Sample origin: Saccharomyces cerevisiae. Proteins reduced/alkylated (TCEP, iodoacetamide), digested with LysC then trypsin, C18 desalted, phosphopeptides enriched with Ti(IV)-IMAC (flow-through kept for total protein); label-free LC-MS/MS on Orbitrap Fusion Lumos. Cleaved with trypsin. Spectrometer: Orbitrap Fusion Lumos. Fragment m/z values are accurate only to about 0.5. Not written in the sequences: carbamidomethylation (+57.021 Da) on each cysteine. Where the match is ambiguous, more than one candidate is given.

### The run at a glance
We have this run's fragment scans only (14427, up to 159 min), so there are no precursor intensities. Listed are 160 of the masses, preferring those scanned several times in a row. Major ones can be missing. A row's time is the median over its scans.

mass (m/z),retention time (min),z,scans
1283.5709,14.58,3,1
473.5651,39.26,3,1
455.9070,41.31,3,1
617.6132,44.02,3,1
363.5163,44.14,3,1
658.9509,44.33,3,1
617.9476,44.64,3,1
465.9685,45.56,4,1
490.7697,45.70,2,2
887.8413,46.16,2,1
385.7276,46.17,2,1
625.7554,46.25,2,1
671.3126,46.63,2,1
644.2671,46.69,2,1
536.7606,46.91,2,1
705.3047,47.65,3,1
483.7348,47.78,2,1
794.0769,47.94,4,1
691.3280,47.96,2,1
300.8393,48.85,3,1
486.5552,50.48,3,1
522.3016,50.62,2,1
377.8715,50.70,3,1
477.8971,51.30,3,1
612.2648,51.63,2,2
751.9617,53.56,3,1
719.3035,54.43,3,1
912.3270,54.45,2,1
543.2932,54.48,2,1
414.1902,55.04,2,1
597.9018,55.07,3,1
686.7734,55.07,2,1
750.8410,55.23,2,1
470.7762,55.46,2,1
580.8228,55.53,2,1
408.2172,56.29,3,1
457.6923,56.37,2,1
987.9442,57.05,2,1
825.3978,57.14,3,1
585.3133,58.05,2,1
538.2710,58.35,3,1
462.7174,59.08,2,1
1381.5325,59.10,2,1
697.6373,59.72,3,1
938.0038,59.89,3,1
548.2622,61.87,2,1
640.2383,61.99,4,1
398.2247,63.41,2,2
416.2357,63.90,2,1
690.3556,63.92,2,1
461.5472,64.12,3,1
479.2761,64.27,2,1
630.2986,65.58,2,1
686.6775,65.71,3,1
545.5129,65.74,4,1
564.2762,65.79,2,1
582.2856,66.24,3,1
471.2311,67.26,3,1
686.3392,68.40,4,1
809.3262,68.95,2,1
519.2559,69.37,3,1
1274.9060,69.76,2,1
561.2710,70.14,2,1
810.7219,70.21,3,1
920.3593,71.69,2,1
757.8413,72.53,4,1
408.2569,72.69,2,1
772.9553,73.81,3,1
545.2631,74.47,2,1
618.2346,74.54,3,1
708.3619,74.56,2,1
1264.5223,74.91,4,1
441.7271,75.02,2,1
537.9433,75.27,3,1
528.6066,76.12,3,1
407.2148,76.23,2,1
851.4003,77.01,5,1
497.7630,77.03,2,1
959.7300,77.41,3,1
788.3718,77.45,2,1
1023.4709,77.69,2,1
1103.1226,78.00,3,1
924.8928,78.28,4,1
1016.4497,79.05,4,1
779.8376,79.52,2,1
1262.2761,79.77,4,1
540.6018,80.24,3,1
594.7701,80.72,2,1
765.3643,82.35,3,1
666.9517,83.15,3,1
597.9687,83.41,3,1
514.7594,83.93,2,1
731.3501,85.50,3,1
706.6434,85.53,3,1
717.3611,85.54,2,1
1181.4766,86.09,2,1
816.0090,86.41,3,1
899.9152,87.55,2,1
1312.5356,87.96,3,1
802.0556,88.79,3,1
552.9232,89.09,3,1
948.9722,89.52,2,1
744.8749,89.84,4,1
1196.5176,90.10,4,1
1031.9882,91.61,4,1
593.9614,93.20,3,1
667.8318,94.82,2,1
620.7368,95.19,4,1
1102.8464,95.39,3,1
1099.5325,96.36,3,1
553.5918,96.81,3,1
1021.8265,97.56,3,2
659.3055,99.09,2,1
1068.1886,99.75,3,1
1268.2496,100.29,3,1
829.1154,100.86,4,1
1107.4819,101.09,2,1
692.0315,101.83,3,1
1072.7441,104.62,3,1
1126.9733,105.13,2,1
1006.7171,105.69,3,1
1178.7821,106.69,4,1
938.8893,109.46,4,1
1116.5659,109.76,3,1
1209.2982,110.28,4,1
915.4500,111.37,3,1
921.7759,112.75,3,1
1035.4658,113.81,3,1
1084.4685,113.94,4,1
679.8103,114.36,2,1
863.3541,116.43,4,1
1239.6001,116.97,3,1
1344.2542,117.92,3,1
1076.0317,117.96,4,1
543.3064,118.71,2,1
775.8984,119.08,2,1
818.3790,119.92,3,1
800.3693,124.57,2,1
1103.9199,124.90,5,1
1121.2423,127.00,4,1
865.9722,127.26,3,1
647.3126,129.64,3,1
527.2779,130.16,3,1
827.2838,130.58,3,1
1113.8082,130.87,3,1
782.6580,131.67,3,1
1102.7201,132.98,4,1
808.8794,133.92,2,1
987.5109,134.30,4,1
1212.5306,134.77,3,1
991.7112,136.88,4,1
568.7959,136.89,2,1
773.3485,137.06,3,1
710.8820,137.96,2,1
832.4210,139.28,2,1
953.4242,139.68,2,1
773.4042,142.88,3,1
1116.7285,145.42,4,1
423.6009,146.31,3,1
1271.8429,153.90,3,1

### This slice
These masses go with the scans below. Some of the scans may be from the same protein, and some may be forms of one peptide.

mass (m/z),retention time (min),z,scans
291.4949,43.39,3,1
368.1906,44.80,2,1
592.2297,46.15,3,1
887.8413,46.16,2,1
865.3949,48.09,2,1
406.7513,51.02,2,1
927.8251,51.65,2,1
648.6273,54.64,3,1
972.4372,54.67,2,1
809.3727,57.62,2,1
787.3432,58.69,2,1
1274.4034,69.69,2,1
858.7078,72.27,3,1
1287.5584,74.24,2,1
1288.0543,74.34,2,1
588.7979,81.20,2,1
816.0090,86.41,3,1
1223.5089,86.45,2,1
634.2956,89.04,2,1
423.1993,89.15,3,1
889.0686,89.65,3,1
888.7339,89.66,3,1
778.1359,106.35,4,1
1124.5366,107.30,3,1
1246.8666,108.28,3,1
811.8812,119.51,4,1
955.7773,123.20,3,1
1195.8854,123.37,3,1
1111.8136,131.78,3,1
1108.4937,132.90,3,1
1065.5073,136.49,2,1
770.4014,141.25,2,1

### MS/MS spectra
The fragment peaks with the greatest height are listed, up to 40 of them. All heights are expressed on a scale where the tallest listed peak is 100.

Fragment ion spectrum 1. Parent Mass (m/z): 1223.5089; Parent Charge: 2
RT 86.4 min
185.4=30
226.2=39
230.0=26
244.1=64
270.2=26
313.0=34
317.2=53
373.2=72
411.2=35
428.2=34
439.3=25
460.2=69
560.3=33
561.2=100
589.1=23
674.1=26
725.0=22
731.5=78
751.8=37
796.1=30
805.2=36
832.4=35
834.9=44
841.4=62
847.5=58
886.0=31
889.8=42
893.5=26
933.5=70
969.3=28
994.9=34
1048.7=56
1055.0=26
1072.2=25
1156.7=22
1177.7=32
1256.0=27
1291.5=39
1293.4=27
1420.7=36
Peaks accounted for:
226.2,b2-H2O
244.1,b2
313.0,b3-H2O
373.2,y3
428.2,b4-NH3
460.2,y4
560.3,b5
561.2,y5
589.1,y11²⁺
674.1,y6
731.5,y7
832.4,y8
841.4,b8-H2O
933.5,y9
1048.7,y10
1177.7,y11
1291.5,y12
1420.7,y13
Top hit: NESNDAEVS(+79.97)ENEDTTGLTSPTR - 80% / NES(+79.97)NDAEVSENEDTTGLTSPTR - 20%

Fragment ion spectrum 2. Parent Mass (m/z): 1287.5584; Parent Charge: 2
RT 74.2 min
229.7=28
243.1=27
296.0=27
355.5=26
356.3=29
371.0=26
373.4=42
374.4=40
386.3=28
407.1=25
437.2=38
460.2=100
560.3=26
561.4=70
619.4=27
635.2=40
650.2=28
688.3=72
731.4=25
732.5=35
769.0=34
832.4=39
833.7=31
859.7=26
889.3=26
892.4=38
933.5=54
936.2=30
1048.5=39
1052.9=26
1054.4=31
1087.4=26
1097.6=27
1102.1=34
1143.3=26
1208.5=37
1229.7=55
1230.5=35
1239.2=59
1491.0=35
Peaks accounted for:
243.1,b2
373.4,y3
460.2,y4
561.4,y5
650.2,b12-H3PO4²⁺
688.3,b6
731.4,y7
832.4,y8
859.7,y16-H3PO4²⁺
933.5,y9
1048.5,y10
1052.9,y20-H3PO4²⁺ or b20-H3PO4²⁺
1102.1,y20²⁺
Top hit: KNESNDAEVS(+79.97)ENEDTTGLTSPTR - 90% / KNES(+79.97)NDAEVSENEDTTGLTSPTR - 10%

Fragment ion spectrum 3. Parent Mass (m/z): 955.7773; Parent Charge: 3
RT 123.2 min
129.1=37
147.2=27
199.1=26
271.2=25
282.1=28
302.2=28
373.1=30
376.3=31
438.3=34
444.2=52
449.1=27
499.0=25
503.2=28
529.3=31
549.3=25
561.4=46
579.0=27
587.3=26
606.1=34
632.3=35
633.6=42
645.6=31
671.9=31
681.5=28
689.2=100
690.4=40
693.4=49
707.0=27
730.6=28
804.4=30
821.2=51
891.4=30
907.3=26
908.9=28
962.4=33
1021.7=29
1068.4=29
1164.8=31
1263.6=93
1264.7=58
Peaks accounted for:
129.1,a1 or y1-H2O
147.2,y1
271.2,b2
376.3,y4
587.3,b4-H2O
632.3,y13²⁺
689.2,y7
690.4,y7 13C
804.4,y24-H2O³⁺ or y24-NH3³⁺
891.4,y9
907.3,b26³⁺
962.4,y10
1263.6,y13
1264.7,y13 13C
Top hit: RNS(+79.97)S(+79.97)VGKIDLGDTVPGFAAMPESAASK - 65% / RNS(+79.97)SVGKIDLGDT(+79.97)VPGFAAMPESAASK - 15% / RNSS(+79.97)VGKIDLGDT(+79.97)VPGFAAMPESAASK - 10%

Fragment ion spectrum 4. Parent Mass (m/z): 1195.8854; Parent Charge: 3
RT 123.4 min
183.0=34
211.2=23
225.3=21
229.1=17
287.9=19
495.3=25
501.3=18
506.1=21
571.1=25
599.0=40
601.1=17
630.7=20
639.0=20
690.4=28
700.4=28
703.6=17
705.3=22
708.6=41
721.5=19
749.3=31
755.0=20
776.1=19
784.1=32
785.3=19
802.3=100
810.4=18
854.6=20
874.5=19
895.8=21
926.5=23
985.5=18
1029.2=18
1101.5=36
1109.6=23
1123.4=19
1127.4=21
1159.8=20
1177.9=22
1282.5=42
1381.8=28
Peaks accounted for:
700.4,b6
705.3,y7
802.3,y8
926.5,b9-NH3
1282.5,b12-H2O
Top hit: ENADRNGSVIEDLPLYGTSINQQST(+79.97)PGDVDDGK picked at isotope +1 - 20% / ENADRNGS(+79.97)VIEDLPLYGTSINQQSTPGDVDDGK picked at isotope +1 - 15% / ENADRNGSVIEDLPLYGTSINQQS(+79.97)TPGDVDDGK picked at isotope +1 - 15% / ENADRNGSVIEDLPLYGTS(+79.97)INQQSTPGDVDDGK picked at isotope +1 - 10% / another sequence or form - 40%

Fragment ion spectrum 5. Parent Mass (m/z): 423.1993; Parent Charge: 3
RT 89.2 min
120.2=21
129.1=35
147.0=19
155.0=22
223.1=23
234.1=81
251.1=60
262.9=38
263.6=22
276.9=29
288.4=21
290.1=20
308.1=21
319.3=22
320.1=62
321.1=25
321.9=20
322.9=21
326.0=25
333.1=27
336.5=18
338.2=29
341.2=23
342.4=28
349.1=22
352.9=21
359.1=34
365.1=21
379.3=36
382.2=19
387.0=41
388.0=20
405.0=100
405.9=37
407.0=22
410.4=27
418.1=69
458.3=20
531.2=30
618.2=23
Peaks accounted for:
120.2,immonium F
129.1,y1-H2O
147.0,y1
223.1,a2
234.1,y2
251.1,b2
276.9,b5²⁺
290.1,b3-H2O
308.1,b3
320.1,b6²⁺
349.1,y3
359.1,y6²⁺
405.0,b4
405.9,b4 13C
418.1,y4-H3PO4
531.2,y5-H3PO4
Top hit: LHGPFSLS(+79.97)DSK - 80% / LHGPFS(+79.97)LSDSK - 15%

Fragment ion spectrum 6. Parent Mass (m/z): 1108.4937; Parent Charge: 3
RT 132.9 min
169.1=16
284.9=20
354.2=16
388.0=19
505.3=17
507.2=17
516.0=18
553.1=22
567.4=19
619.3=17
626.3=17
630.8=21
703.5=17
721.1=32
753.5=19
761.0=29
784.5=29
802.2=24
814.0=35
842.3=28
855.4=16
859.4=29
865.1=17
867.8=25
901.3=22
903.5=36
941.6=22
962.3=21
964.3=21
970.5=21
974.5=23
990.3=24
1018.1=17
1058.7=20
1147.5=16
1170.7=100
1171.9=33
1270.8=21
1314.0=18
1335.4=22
Peaks accounted for: no ion series assigned
Top hit: unknown

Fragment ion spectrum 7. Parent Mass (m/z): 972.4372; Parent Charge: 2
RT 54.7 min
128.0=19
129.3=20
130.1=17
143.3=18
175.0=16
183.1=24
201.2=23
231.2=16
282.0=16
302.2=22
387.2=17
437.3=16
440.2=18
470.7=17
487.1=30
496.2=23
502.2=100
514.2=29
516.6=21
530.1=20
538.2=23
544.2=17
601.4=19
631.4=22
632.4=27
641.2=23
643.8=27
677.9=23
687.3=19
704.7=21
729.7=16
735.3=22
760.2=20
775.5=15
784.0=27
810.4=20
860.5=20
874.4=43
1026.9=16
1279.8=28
Peaks accounted for:
183.1,b2-H2O
201.2,b2
302.2,b3
387.2,y3-H2O
502.2,y4
514.2,b5-H2O
601.4,b6-H3PO4
631.4,y5
860.5,y7
Top hit: EATETS(+79.97)SAVQTKEPEEK - 30% / EATETSS(+79.97)AVQTKEPEEK - 30% / EATET(+79.97)SSAVQTKEPEEK - 20% / EATETSSAVQT(+79.97)KEPEEK - 5% / another sequence or form - 15%

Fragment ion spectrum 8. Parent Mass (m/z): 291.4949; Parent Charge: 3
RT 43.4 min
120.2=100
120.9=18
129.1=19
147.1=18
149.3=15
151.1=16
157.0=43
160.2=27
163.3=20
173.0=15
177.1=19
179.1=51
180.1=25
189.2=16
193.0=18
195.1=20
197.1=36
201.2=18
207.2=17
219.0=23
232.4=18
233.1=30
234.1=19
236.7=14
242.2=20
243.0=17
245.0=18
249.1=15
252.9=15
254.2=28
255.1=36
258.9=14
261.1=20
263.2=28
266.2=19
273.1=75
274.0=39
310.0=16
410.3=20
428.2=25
Peaks accounted for:
120.2,immonium F
147.1,y1
233.1,a2
261.1,b2
263.2,y5²⁺
428.2,y4
Top hit: FLSPSGHK - 90%

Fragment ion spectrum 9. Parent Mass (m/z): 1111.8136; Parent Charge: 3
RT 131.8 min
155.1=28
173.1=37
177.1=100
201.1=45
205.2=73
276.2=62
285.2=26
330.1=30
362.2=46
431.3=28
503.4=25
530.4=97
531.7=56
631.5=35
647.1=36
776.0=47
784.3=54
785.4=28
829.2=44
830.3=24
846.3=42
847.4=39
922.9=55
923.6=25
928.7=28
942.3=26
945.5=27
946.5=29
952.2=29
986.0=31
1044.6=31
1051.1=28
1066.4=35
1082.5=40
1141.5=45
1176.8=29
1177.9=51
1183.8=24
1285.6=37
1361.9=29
Peaks accounted for:
177.1,a2
205.2,b2
276.2,b3
362.2,y4
530.4,y6
631.5,y7
846.3,y9
945.5,y10
1082.5,y11
Top hit: GFAEDGDEDDVLEYIGS(+79.97)ETEHVQSTPAGGTK - 55% / GFAEDGDEDDVLEYIGSET(+79.97)EHVQSTPAGGTK - 25% / GFAEDGDEDDVLEY(+79.97)IGSETEHVQSTPAGGTK - 5%

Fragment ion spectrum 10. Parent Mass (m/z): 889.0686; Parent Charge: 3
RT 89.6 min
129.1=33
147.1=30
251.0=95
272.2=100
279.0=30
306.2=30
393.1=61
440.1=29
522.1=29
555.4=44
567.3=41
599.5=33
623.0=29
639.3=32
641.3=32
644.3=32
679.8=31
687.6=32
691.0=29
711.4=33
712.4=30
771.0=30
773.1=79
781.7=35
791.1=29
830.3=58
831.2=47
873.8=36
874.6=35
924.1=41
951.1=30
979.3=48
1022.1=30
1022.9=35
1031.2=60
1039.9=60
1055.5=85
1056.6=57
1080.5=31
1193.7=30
Peaks accounted for:
251.0,a2
272.2,y2
279.0,b2
393.1,b4
641.3,y5-H3PO4
644.3,b12²⁺
773.1,y13-H3PO4²⁺
1031.2,y18-H3PO4²⁺
1055.5,y9-H3PO4
1080.5,y18²⁺
1193.7,y21²⁺
Top hit: DYGGISQVSDHQSHPIGFHYS(+79.97)PR picked at isotope +1 - 95%

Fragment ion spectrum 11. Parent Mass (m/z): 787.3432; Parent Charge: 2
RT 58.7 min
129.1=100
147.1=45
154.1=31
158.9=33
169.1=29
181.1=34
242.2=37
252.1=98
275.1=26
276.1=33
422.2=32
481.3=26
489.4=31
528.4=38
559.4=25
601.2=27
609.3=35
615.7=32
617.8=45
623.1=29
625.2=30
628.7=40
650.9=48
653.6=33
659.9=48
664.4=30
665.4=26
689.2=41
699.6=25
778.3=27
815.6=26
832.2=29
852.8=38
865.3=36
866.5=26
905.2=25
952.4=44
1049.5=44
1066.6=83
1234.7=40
Peaks accounted for:
129.1,y1-H2O
147.1,y1
158.9,b2
242.2,b3-H3PO4
275.1,y2
422.2,y3
617.8,y12²⁺
664.4,y6
865.3,y8
952.4,y9
1066.6,y10
1234.7,y12
Top hit: SAT(+79.97)PANSSNGANFQK - 85% / S(+79.97)ATPANSSNGANFQK - 10%

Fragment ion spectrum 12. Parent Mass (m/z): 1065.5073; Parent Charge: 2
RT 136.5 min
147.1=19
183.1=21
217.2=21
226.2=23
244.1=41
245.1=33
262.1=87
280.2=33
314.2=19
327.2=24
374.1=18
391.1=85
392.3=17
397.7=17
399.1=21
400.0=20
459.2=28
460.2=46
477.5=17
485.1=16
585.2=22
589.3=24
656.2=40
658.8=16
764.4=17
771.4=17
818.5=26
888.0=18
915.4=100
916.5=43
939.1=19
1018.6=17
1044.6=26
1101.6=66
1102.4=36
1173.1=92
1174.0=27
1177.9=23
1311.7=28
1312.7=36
Peaks accounted for:
147.1,y1
244.1,b2-H2O
262.1,b2
314.2,y3-NH3
374.1,b3-NH3
391.1,b3
392.3,b3 13C
460.2,y4
589.3,y5
656.2,y12²⁺
764.4,y14-H3PO4²⁺
818.5,y7 or b6
915.4,b7 or y8
1044.6,y9
1101.6,y10
1311.7,y12 or b11
Top hit: FNELFS(+79.97)PIGEPTQEEALK picked at isotope +1 - 99%

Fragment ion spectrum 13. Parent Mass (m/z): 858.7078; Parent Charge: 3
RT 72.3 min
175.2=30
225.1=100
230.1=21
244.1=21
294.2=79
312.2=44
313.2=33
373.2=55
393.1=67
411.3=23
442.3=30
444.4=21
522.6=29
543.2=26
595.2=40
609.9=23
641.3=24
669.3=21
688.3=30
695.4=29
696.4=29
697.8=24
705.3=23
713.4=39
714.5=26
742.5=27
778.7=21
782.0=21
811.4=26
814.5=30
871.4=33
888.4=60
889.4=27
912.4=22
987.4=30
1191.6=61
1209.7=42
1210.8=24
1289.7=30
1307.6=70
Peaks accounted for:
175.2,y1
225.1,b2-H2O
230.1,b4²⁺
373.2,y3
442.3,y4-H3PO4
543.2,y5-H3PO4
641.3,y5
688.3,b6
713.4,y7-H3PO4
811.4,y7
814.5,y8-H3PO4
871.4,b8-NH3
888.4,b8
889.4,b8 13C
912.4,y8
987.4,b9
1191.6,b22-H2O²⁺
Top hit: KNESNDAEVSENEDTTGLTS(+79.97)PTR - 85% / another sequence or form - 15%

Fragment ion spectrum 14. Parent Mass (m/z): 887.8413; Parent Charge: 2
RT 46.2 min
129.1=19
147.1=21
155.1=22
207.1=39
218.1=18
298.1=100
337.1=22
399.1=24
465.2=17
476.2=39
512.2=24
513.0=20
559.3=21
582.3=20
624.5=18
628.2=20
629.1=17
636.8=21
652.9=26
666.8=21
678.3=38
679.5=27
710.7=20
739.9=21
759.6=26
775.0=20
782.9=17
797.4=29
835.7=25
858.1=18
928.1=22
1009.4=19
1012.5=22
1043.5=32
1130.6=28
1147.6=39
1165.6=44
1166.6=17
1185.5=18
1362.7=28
Peaks accounted for:
129.1,y1-H2O
147.1,y1
218.1,y2
298.1,b2
399.1,b3
476.2,y5
512.2,b4
678.3,y7
1009.4,y10
1165.6,y12-H3PO4
1166.6,y12-H3PO4 13C
Top hit: HCTISS(+79.97)DTDSDSGNAK - 50% / HCTIS(+79.97)SDTDSDSGNAK - 40% / HCTISSDT(+79.97)DSDSGNAK - 5%

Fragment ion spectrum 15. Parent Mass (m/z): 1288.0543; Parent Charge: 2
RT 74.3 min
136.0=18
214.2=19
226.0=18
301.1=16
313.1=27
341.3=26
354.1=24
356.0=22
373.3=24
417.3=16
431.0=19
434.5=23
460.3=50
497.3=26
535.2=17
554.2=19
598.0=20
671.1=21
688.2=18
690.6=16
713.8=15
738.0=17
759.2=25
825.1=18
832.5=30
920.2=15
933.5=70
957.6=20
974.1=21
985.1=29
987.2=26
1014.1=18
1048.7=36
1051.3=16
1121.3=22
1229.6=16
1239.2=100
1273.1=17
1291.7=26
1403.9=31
Peaks accounted for:
226.0,b2-NH3
354.1,b3-H2O
373.3,y3
460.3,y4
671.1,b6-NH3
688.2,b6
759.2,b7
832.5,y8
933.5,y9
1048.7,y10
1291.7,y12
Top hit: KNESNDAEVS(+79.97)ENEDTTGLTSPTR picked at isotope +1 - 85% / another sequence or form - 15%

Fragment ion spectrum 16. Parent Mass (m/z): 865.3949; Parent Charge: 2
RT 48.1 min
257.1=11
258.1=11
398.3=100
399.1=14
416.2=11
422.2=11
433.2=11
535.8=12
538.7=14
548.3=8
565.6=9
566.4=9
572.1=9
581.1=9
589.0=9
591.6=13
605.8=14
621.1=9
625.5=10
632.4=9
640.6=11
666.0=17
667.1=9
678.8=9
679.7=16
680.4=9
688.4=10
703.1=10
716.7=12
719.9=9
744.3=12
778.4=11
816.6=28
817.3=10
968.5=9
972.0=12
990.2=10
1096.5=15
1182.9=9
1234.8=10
Peaks accounted for:
257.1,y2-H2O
258.1,y2-NH3
398.3,b4-H3PO4
399.1,b4-H3PO4 13C
422.2,y3
433.2,y8²⁺ or b8²⁺
566.4,b6-H3PO4
605.8,b13-H3PO4²⁺
680.4,b7-H3PO4
778.4,y7 or b7
816.6,p-H3PO4²⁺
968.5,b10-H3PO4
1096.5,b12-H3PO4
1234.8,y12
Top hit: RSAT(+79.97)PANSSNGANFQK - 65% / RS(+79.97)ATPANSSNGANFQK - 15% / RSATPANS(+79.97)SNGANFQK - 5% / RSATPANSS(+79.97)NGANFQK - 5%

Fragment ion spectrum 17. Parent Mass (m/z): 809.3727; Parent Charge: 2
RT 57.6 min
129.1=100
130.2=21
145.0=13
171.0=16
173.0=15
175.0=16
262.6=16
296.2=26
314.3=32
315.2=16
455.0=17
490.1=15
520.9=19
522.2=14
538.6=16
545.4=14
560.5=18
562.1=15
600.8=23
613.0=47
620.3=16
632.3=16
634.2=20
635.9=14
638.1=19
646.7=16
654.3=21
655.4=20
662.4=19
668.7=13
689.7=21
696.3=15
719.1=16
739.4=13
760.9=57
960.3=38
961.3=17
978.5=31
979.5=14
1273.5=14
Peaks accounted for:
129.1,y1-H2O
538.6,y9²⁺
620.3,b6-H2O or y5-H2O
646.7,y11²⁺ or y12-H3PO4²⁺
978.5,y9-H3PO4
Top hit: KVPTDPSSS(+79.97)QEYAK picked at isotope +1 - 15% / KVPTDPS(+79.97)SSQEYAK picked at isotope +1 - 10% / KVPTDPSS(+79.97)SQEYAK picked at isotope +1 - 10% / another sequence or form - 65%

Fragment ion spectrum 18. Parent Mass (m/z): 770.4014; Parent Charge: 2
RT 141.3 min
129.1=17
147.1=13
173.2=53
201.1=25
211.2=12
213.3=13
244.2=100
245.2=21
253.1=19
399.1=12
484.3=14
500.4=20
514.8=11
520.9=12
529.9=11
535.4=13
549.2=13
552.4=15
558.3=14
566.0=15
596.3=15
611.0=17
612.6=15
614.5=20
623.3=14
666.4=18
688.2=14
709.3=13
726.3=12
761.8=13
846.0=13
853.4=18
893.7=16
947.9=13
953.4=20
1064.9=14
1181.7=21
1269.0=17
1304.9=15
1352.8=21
Peaks accounted for:
129.1,y1-H2O
147.1,y1
173.2,a2
201.1,b2
244.2,y2
520.9,y10-H3PO4²⁺
596.3,y6-H2O
614.5,y6
666.4,b6
Top hit: SLNSS(+79.97)PLFGLSIPK - 80% / SLNS(+79.97)SPLFGLSIPK - 10% / SLNSSPLFGLS(+79.97)IPK - 5%

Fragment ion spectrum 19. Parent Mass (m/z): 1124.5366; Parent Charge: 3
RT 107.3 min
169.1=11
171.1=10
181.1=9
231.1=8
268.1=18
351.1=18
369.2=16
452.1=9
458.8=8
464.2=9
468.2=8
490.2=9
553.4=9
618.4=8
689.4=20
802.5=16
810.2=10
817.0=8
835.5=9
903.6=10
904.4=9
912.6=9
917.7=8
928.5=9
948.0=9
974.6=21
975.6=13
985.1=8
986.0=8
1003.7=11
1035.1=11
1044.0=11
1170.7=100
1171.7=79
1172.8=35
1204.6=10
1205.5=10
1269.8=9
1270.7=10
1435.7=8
Peaks accounted for:
490.2,y4
618.4,y5
689.4,y6
802.5,y7
810.2,b15-H3PO4²⁺
903.6,y8
928.5,b9-H2O
974.6,y9
975.6,y9 13C
985.1,y19-H3PO4²⁺
1170.7,y11
1171.7,y11 13C
1204.6,b11 or y22-H2O²⁺
1269.8,y12
Top hit: KKGSGEDDEEETETT(+79.97)PTSTVPVATIAQETLK - 40% / KKGSGEDDEEETETTPTS(+79.97)TVPVATIAQETLK - 15% / KKGSGEDDEEETETTPTST(+79.97)VPVATIAQETLK - 10% / KKGSGEDDEEETET(+79.97)TPTSTVPVATIAQETLK - 10% / another sequence or form - 25%

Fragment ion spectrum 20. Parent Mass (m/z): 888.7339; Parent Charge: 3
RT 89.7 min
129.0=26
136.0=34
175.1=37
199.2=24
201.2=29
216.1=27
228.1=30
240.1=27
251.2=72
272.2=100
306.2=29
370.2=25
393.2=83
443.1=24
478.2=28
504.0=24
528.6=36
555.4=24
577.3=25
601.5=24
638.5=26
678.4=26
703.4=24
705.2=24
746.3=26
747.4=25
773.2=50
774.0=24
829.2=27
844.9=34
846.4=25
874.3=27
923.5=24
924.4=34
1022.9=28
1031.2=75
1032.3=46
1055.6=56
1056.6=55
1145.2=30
Peaks accounted for:
136.0,immonium Y
175.1,y1
251.2,a2
272.2,y2
370.2,y5²⁺
393.2,b4
478.2,a5
528.6,y9-H3PO4²⁺ or y8²⁺
577.3,y9²⁺
703.4,b7-H2O
1022.9,b19-H2O²⁺
1031.2,y18-H3PO4²⁺
1055.6,y9-H3PO4
Top hit: DYGGISQVSDHQSHPIGFHYS(+79.97)PR - 95%

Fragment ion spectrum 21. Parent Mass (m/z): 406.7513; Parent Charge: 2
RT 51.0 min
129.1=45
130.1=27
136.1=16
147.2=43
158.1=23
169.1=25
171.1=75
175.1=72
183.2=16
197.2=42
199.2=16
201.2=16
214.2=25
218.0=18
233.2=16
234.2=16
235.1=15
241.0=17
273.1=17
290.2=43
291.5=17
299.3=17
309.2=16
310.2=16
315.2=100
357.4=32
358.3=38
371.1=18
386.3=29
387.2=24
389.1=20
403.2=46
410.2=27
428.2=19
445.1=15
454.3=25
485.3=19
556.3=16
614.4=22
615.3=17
Peaks accounted for:
129.1,y1-H2O
147.2,y1
171.1,a2
199.2,b2
218.0,y2
315.2,y3
357.4,y7²⁺
386.3,y4
485.3,y5
614.4,y6
Top hit: VVEVAPAK - 95%

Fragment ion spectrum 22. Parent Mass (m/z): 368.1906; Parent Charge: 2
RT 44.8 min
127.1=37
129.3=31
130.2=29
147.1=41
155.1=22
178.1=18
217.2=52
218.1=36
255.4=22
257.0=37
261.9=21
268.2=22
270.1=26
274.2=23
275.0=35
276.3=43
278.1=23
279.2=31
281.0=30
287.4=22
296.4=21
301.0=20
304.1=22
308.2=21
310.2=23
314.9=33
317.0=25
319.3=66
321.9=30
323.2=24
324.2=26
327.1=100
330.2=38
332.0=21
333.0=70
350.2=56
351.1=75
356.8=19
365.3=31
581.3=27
Peaks accounted for:
127.1,a2
147.1,y1
155.1,b2
365.3,y3
581.3,y5
Top hit: GPSEFAK - 40% / another sequence or form - 60%

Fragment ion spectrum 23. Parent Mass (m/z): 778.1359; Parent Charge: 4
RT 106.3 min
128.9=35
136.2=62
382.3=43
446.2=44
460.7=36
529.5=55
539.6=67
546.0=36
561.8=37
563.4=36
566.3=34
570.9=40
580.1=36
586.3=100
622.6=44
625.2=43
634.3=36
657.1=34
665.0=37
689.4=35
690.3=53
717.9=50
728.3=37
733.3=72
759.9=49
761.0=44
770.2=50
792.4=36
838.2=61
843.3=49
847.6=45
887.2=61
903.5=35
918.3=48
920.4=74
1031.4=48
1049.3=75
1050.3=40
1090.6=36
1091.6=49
Peaks accounted for:
446.2,y4
529.5,b9²⁺
634.3,b11²⁺
690.3,y6
733.3,b6
920.4,y8
1031.4,b19²⁺ or y9-H2O
1049.3,y9
1050.3,y9 13C
Top hit: GRVS(+79.97)PRPNLLPTTSFSAAQEETEDSALR - 50% / GRVSPRPNLLPTTS(+79.97)FSAAQEETEDSALR - 10% / GRVSPRPNLLPTTSFS(+79.97)AAQEETEDSALR - 10% / GRVSPRPNLLPTT(+79.97)SFSAAQEETEDSALR - 10% / another sequence or form - 20%

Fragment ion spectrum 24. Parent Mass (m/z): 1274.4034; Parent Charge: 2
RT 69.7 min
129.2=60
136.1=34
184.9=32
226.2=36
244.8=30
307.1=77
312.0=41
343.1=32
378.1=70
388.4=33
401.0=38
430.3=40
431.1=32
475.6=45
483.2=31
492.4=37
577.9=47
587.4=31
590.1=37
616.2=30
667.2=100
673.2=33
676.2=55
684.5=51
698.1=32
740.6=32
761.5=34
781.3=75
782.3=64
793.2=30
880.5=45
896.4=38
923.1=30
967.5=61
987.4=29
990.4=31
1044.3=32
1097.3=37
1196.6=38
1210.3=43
Peaks accounted for:
129.2,y1-H2O
226.2,b2-H2O
307.1,y2
378.1,y3
667.2,y5
781.3,y6
793.2,b7-H2O
880.5,y7
967.5,y8
Top hit: ENNNGS(+79.97)DDES(+79.97)DDESVNCEACK - 70% / ENNNGSDDES(+79.97)DDES(+79.97)VNCEACK - 10% / ENNNGS(+79.97)DDESDDES(+79.97)VNCEACK - 10%

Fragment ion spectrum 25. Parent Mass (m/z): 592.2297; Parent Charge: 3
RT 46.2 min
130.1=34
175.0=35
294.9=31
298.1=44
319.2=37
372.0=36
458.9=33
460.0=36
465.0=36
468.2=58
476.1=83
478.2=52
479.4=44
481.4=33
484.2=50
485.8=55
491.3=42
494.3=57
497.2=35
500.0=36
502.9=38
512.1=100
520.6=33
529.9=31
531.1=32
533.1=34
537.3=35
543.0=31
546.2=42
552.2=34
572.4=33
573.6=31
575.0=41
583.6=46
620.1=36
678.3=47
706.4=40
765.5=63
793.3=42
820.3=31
Peaks accounted for:
298.1,b2
476.1,y5
678.3,y7
793.3,y8
Top hit: HCTIS(+79.97)SDTDSDSGNAK - 45% / HCTISS(+79.97)DTDSDSGNAK - 35% / HCT(+79.97)ISSDTDSDSGNAK - 5% / HCTISSDT(+79.97)DSDSGNAK - 5%

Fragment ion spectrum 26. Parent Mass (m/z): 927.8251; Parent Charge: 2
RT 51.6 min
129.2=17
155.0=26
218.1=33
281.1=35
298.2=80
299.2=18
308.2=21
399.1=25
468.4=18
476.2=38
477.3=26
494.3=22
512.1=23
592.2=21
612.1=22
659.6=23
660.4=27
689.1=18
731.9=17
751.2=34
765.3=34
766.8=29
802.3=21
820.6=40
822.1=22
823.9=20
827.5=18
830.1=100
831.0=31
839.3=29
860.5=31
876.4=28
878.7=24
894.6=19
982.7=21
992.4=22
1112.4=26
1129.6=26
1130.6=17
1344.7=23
Peaks accounted for:
218.1,y2
298.2,b2
399.1,b3
476.2,y5
494.3,b4-H2O
512.1,b4
660.4,y7-H3PO4
876.4,y9-H3PO4
878.7,p-H3PO4²⁺
Top hit: HCTIS(+79.97)SDTDS(+79.97)DSGNAK - 40% / HCTIS(+79.97)S(+79.97)DTDSDSGNAK - 20% / HCTISS(+79.97)DTDS(+79.97)DSGNAK - 20% / HCTIS(+79.97)SDT(+79.97)DSDSGNAK - 5% / another sequence or form - 15%

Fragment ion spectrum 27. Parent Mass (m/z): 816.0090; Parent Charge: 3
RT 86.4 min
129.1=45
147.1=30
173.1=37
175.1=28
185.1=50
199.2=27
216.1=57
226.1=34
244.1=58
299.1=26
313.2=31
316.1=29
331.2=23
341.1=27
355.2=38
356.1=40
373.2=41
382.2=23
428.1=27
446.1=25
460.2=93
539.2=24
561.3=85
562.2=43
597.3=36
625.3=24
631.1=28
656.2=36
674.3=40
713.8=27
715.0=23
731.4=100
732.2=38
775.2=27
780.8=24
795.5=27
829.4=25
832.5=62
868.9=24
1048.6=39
Relative to scan 2, the neutral mass is about 128.10 Da lighter. The peaks in common include that scan's y3, y4, y5, y7, y8 and y10.
Peaks accounted for:
175.1,y1
216.1,a2
226.1,b2-H2O
244.1,b2
316.1,b6²⁺
331.2,b3
373.2,y3
428.1,b4-NH3
460.2,y4
561.3,y5
631.1,b6
674.3,y6
731.4,y7
732.2,y7 13C
832.5,y8
1048.6,y10
Top hit: NESNDAEVS(+79.97)ENEDTTGLTSPTR - 95%

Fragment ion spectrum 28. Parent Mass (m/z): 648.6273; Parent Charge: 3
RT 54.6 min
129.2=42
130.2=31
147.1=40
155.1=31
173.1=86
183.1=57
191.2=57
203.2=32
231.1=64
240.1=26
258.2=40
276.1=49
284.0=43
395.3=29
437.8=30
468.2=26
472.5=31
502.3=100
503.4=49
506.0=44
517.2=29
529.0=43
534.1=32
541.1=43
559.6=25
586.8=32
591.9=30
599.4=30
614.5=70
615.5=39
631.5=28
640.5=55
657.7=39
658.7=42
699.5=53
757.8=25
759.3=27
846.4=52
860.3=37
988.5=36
Peaks accounted for:
129.2,y1-H2O
147.1,y1
173.1,a2
276.1,y2
502.3,y4
631.5,y5
657.7,b12²⁺ or y12-H3PO4²⁺
757.8,y13²⁺
759.3,y6
860.3,y7
988.5,y8
Top hit: EATETSS(+79.97)AVQTKEPEEK - 55% / EATETS(+79.97)SAVQTKEPEEK - 20% / EAT(+79.97)ETSSAVQTKEPEEK - 10% / EATET(+79.97)SSAVQTKEPEEK - 10%

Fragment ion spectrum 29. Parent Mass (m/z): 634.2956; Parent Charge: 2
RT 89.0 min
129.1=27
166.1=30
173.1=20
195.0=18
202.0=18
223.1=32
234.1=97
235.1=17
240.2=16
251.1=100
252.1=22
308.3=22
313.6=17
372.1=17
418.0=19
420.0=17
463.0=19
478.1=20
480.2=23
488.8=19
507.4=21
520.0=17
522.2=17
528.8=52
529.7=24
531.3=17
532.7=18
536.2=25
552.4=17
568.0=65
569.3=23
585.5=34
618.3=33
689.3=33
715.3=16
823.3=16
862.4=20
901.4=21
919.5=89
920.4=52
Peaks accounted for:
129.1,y1-H2O
223.1,a2
251.1,b2
308.3,b3
528.8,y10-H3PO4²⁺
531.3,y5-H3PO4
552.4,b5
585.5,p-H3PO4²⁺
618.3,y6-H3PO4
862.4,y8-H3PO4
919.5,y9-H3PO4
920.4,y9-H3PO4 13C
Top hit: LHGPFSLSDS(+79.97)K - 95%

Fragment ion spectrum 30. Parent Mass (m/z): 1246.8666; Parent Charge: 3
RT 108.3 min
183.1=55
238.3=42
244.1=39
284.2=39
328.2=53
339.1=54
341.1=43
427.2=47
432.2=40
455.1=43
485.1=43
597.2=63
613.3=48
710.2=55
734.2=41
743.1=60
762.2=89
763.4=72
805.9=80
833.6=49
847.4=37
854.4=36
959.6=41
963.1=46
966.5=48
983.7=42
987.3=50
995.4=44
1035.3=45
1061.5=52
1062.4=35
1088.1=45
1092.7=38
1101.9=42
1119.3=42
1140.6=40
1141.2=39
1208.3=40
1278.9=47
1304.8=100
Peaks accounted for:
339.1,b3
762.2,y7
833.6,y8
847.4,b7
1061.5,y10
1062.4,y10 13C
1119.3,b10
1304.8,y12
Top hit: SNHDDDYANSVQSY(+79.97)AASEGQVDNEDLAATSQLSR picked at isotope +1 - 20% / SNHDDDYANSVQS(+79.97)YAASEGQVDNEDLAATSQLSR picked at isotope +1 - 20% / SNHDDDYANSVQSYAAS(+79.97)EGQVDNEDLAATSQLSR picked at isotope +1 - 10% / SNHDDDYANS(+79.97)VQSYAASEGQVDNEDLAATSQLSR picked at isotope +1 - 5% / another sequence or form - 45%

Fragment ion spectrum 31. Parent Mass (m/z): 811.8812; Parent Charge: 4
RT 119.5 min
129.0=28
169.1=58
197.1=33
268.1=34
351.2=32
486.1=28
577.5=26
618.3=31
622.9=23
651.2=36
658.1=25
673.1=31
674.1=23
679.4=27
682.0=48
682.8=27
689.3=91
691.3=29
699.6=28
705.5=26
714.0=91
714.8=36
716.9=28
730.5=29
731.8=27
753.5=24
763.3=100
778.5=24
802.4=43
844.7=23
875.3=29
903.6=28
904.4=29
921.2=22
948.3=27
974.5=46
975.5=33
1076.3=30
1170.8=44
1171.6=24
Peaks accounted for:
129.0,y1-H2O
169.1,b2-NH3
618.3,y5
689.3,y6
802.4,y7
844.7,b16-H3PO4²⁺
903.6,y8
974.5,y9
975.5,y9 13C
1076.3,b10
1170.8,y11
1171.6,y11 13C
Top hit: KGSGEDDEEETETT(+79.97)PTSTVPVATIAQETLK picked at isotope +1 - 35% / KGSGEDDEEETETTPTS(+79.97)TVPVATIAQETLK picked at isotope +1 - 10% / KGSGEDDEEETET(+79.97)TPTSTVPVATIAQETLK picked at isotope +1 - 10% / KGSGEDDEEETETTPT(+79.97)STVPVATIAQETLK picked at isotope +1 - 10% / another sequence or form - 35%

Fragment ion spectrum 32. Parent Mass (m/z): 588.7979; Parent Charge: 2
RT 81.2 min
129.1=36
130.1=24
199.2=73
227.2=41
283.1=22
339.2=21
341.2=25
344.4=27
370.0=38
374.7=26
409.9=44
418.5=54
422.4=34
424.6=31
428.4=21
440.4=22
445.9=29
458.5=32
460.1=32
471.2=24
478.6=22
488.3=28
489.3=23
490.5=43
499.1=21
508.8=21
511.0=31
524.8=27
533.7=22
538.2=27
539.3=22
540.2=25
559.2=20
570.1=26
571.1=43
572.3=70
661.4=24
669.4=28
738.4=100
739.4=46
Peaks accounted for:
199.2,a2
227.2,b2
341.2,b3
370.0,y6²⁺ or y7-H3PO4²⁺
418.5,y7²⁺
572.3,y5
738.4,y7-H3PO4
Top hit: LLNPS(+79.97)PNSVR - 55% / another sequence or form - 45%

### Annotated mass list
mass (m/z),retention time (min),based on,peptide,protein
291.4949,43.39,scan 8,FLSPSGHK,RPL32
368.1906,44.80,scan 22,GPSEFAK (only a guess),"PYC2, if the peptide is right"
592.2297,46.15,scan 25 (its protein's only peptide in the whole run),HCTIS(+79.97)SDTDSDSGNAK (site uncertain),RQC2 (rests on one peptide)
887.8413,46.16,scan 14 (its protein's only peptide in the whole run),HCTISS(+79.97)DTDSDSGNAK (site uncertain),RQC2 (rests on one peptide)
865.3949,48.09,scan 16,RSAT(+79.97)PANSSNGANFQK (site uncertain),GCS1
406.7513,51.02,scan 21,VVEVAPAK,PYC2 (or a close relative)
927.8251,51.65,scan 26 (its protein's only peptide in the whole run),HCTIS(+79.97)SDTDS(+79.97)DSGNAK (site uncertain),RQC2 (rests on one peptide)
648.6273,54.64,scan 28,EATETSS(+79.97)AVQTKEPEEK (site uncertain),EIS1
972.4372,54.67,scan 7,EATETS(+79.97)SAVQTKEPEEK (site uncertain),EIS1
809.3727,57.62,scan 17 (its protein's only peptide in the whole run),KVPTDPSSS(+79.97)QEYAK picked at isotope +1 (only a guess),"MEC1, if the peptide is right (rests on one peptide)"
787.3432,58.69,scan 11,SAT(+79.97)PANSSNGANFQK (site uncertain),GCS1
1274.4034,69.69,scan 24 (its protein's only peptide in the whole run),ENNNGS(+79.97)DDES(+79.97)DDESVNCEACK (site uncertain),UTR1 (rests on one peptide)
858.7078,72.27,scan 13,KNESNDAEVSENEDTTGLTS(+79.97)PTR,UBP2
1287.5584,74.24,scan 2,KNESNDAEVS(+79.97)ENEDTTGLTSPTR (site uncertain),UBP2
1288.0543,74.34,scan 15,KNESNDAEVS(+79.97)ENEDTTGLTSPTR picked at isotope +1,UBP2
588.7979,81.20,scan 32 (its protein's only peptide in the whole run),LLNPS(+79.97)PNSVR (uncertain),"BAS1, if the peptide is right (rests on one peptide)"
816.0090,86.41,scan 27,NESNDAEVS(+79.97)ENEDTTGLTSPTR,UBP2
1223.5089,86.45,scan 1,NESNDAEVS(+79.97)ENEDTTGLTSPTR (site uncertain),UBP2
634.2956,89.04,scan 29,LHGPFSLSDS(+79.97)K,POL12
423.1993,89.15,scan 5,LHGPFSLS(+79.97)DSK (site uncertain),POL12
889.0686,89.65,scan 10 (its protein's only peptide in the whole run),DYGGISQVSDHQSHPIGFHYS(+79.97)PR picked at isotope +1,NUR1 (rests on one peptide)
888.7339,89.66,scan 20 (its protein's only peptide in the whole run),DYGGISQVSDHQSHPIGFHYS(+79.97)PR,NUR1 (rests on one peptide)
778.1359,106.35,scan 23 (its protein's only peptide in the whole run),GRVS(+79.97)PRPNLLPTTSFSAAQEETEDSALR (uncertain),"NTE1, if the peptide is right (rests on one peptide)"
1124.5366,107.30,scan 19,KKGSGEDDEEETETT(+79.97)PTSTVPVATIAQETLK (only a guess),"CAF20, if the peptide is right"
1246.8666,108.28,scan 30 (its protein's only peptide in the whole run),SNHDDDYANSVQSY(+79.97)AASEGQVDNEDLAATSQLSR picked at isotope +1 (only a guess),"PDR12, if the peptide is right (rests on one peptide)"
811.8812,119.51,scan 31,KGSGEDDEEETETT(+79.97)PTSTVPVATIAQETLK picked at isotope +1 (only a guess),"CAF20, if the peptide is right"
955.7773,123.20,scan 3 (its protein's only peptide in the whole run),RNS(+79.97)S(+79.97)VGKIDLGDTVPGFAAMPESAASK (site uncertain),LAG1 (rests on one peptide)
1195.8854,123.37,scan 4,ENADRNGSVIEDLPLYGTSINQQST(+79.97)PGDVDDGK picked at isotope +1 (only a guess),"UBP2, if the peptide is right"
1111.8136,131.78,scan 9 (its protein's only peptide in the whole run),GFAEDGDEDDVLEYIGS(+79.97)ETEHVQSTPAGGTK (site uncertain),ATG3 (rests on one peptide)
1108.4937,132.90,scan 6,unassigned,-
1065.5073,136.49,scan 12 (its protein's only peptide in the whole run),FNELFS(+79.97)PIGEPTQEEALK picked at isotope +1,VPS9 (rests on one peptide)
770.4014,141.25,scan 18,SLNSS(+79.97)PLFGLSIPK (site uncertain),POL12

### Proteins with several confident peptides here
- Scans 1, 2, 13, 15 and 27: 2 peptides of Ubiquitin carboxyl-terminal hydrolase 2 (UBP2, Q01476). These scans cover residues 898-920 of its 1272 residues. Scan 4 may belong here too.
- Scans 5, 18 and 29: 2 peptides of DNA polymerase alpha subunit B (POL12, P38121). These scans cover residues 97-110 and 119-129 of its 705 residues.
- Scans 11 and 16: 2 peptides of ADP-ribosylation factor GTPase-activating protein GCS1 (GCS1, P35197). These scans cover residues 167-182 of its 352 residues.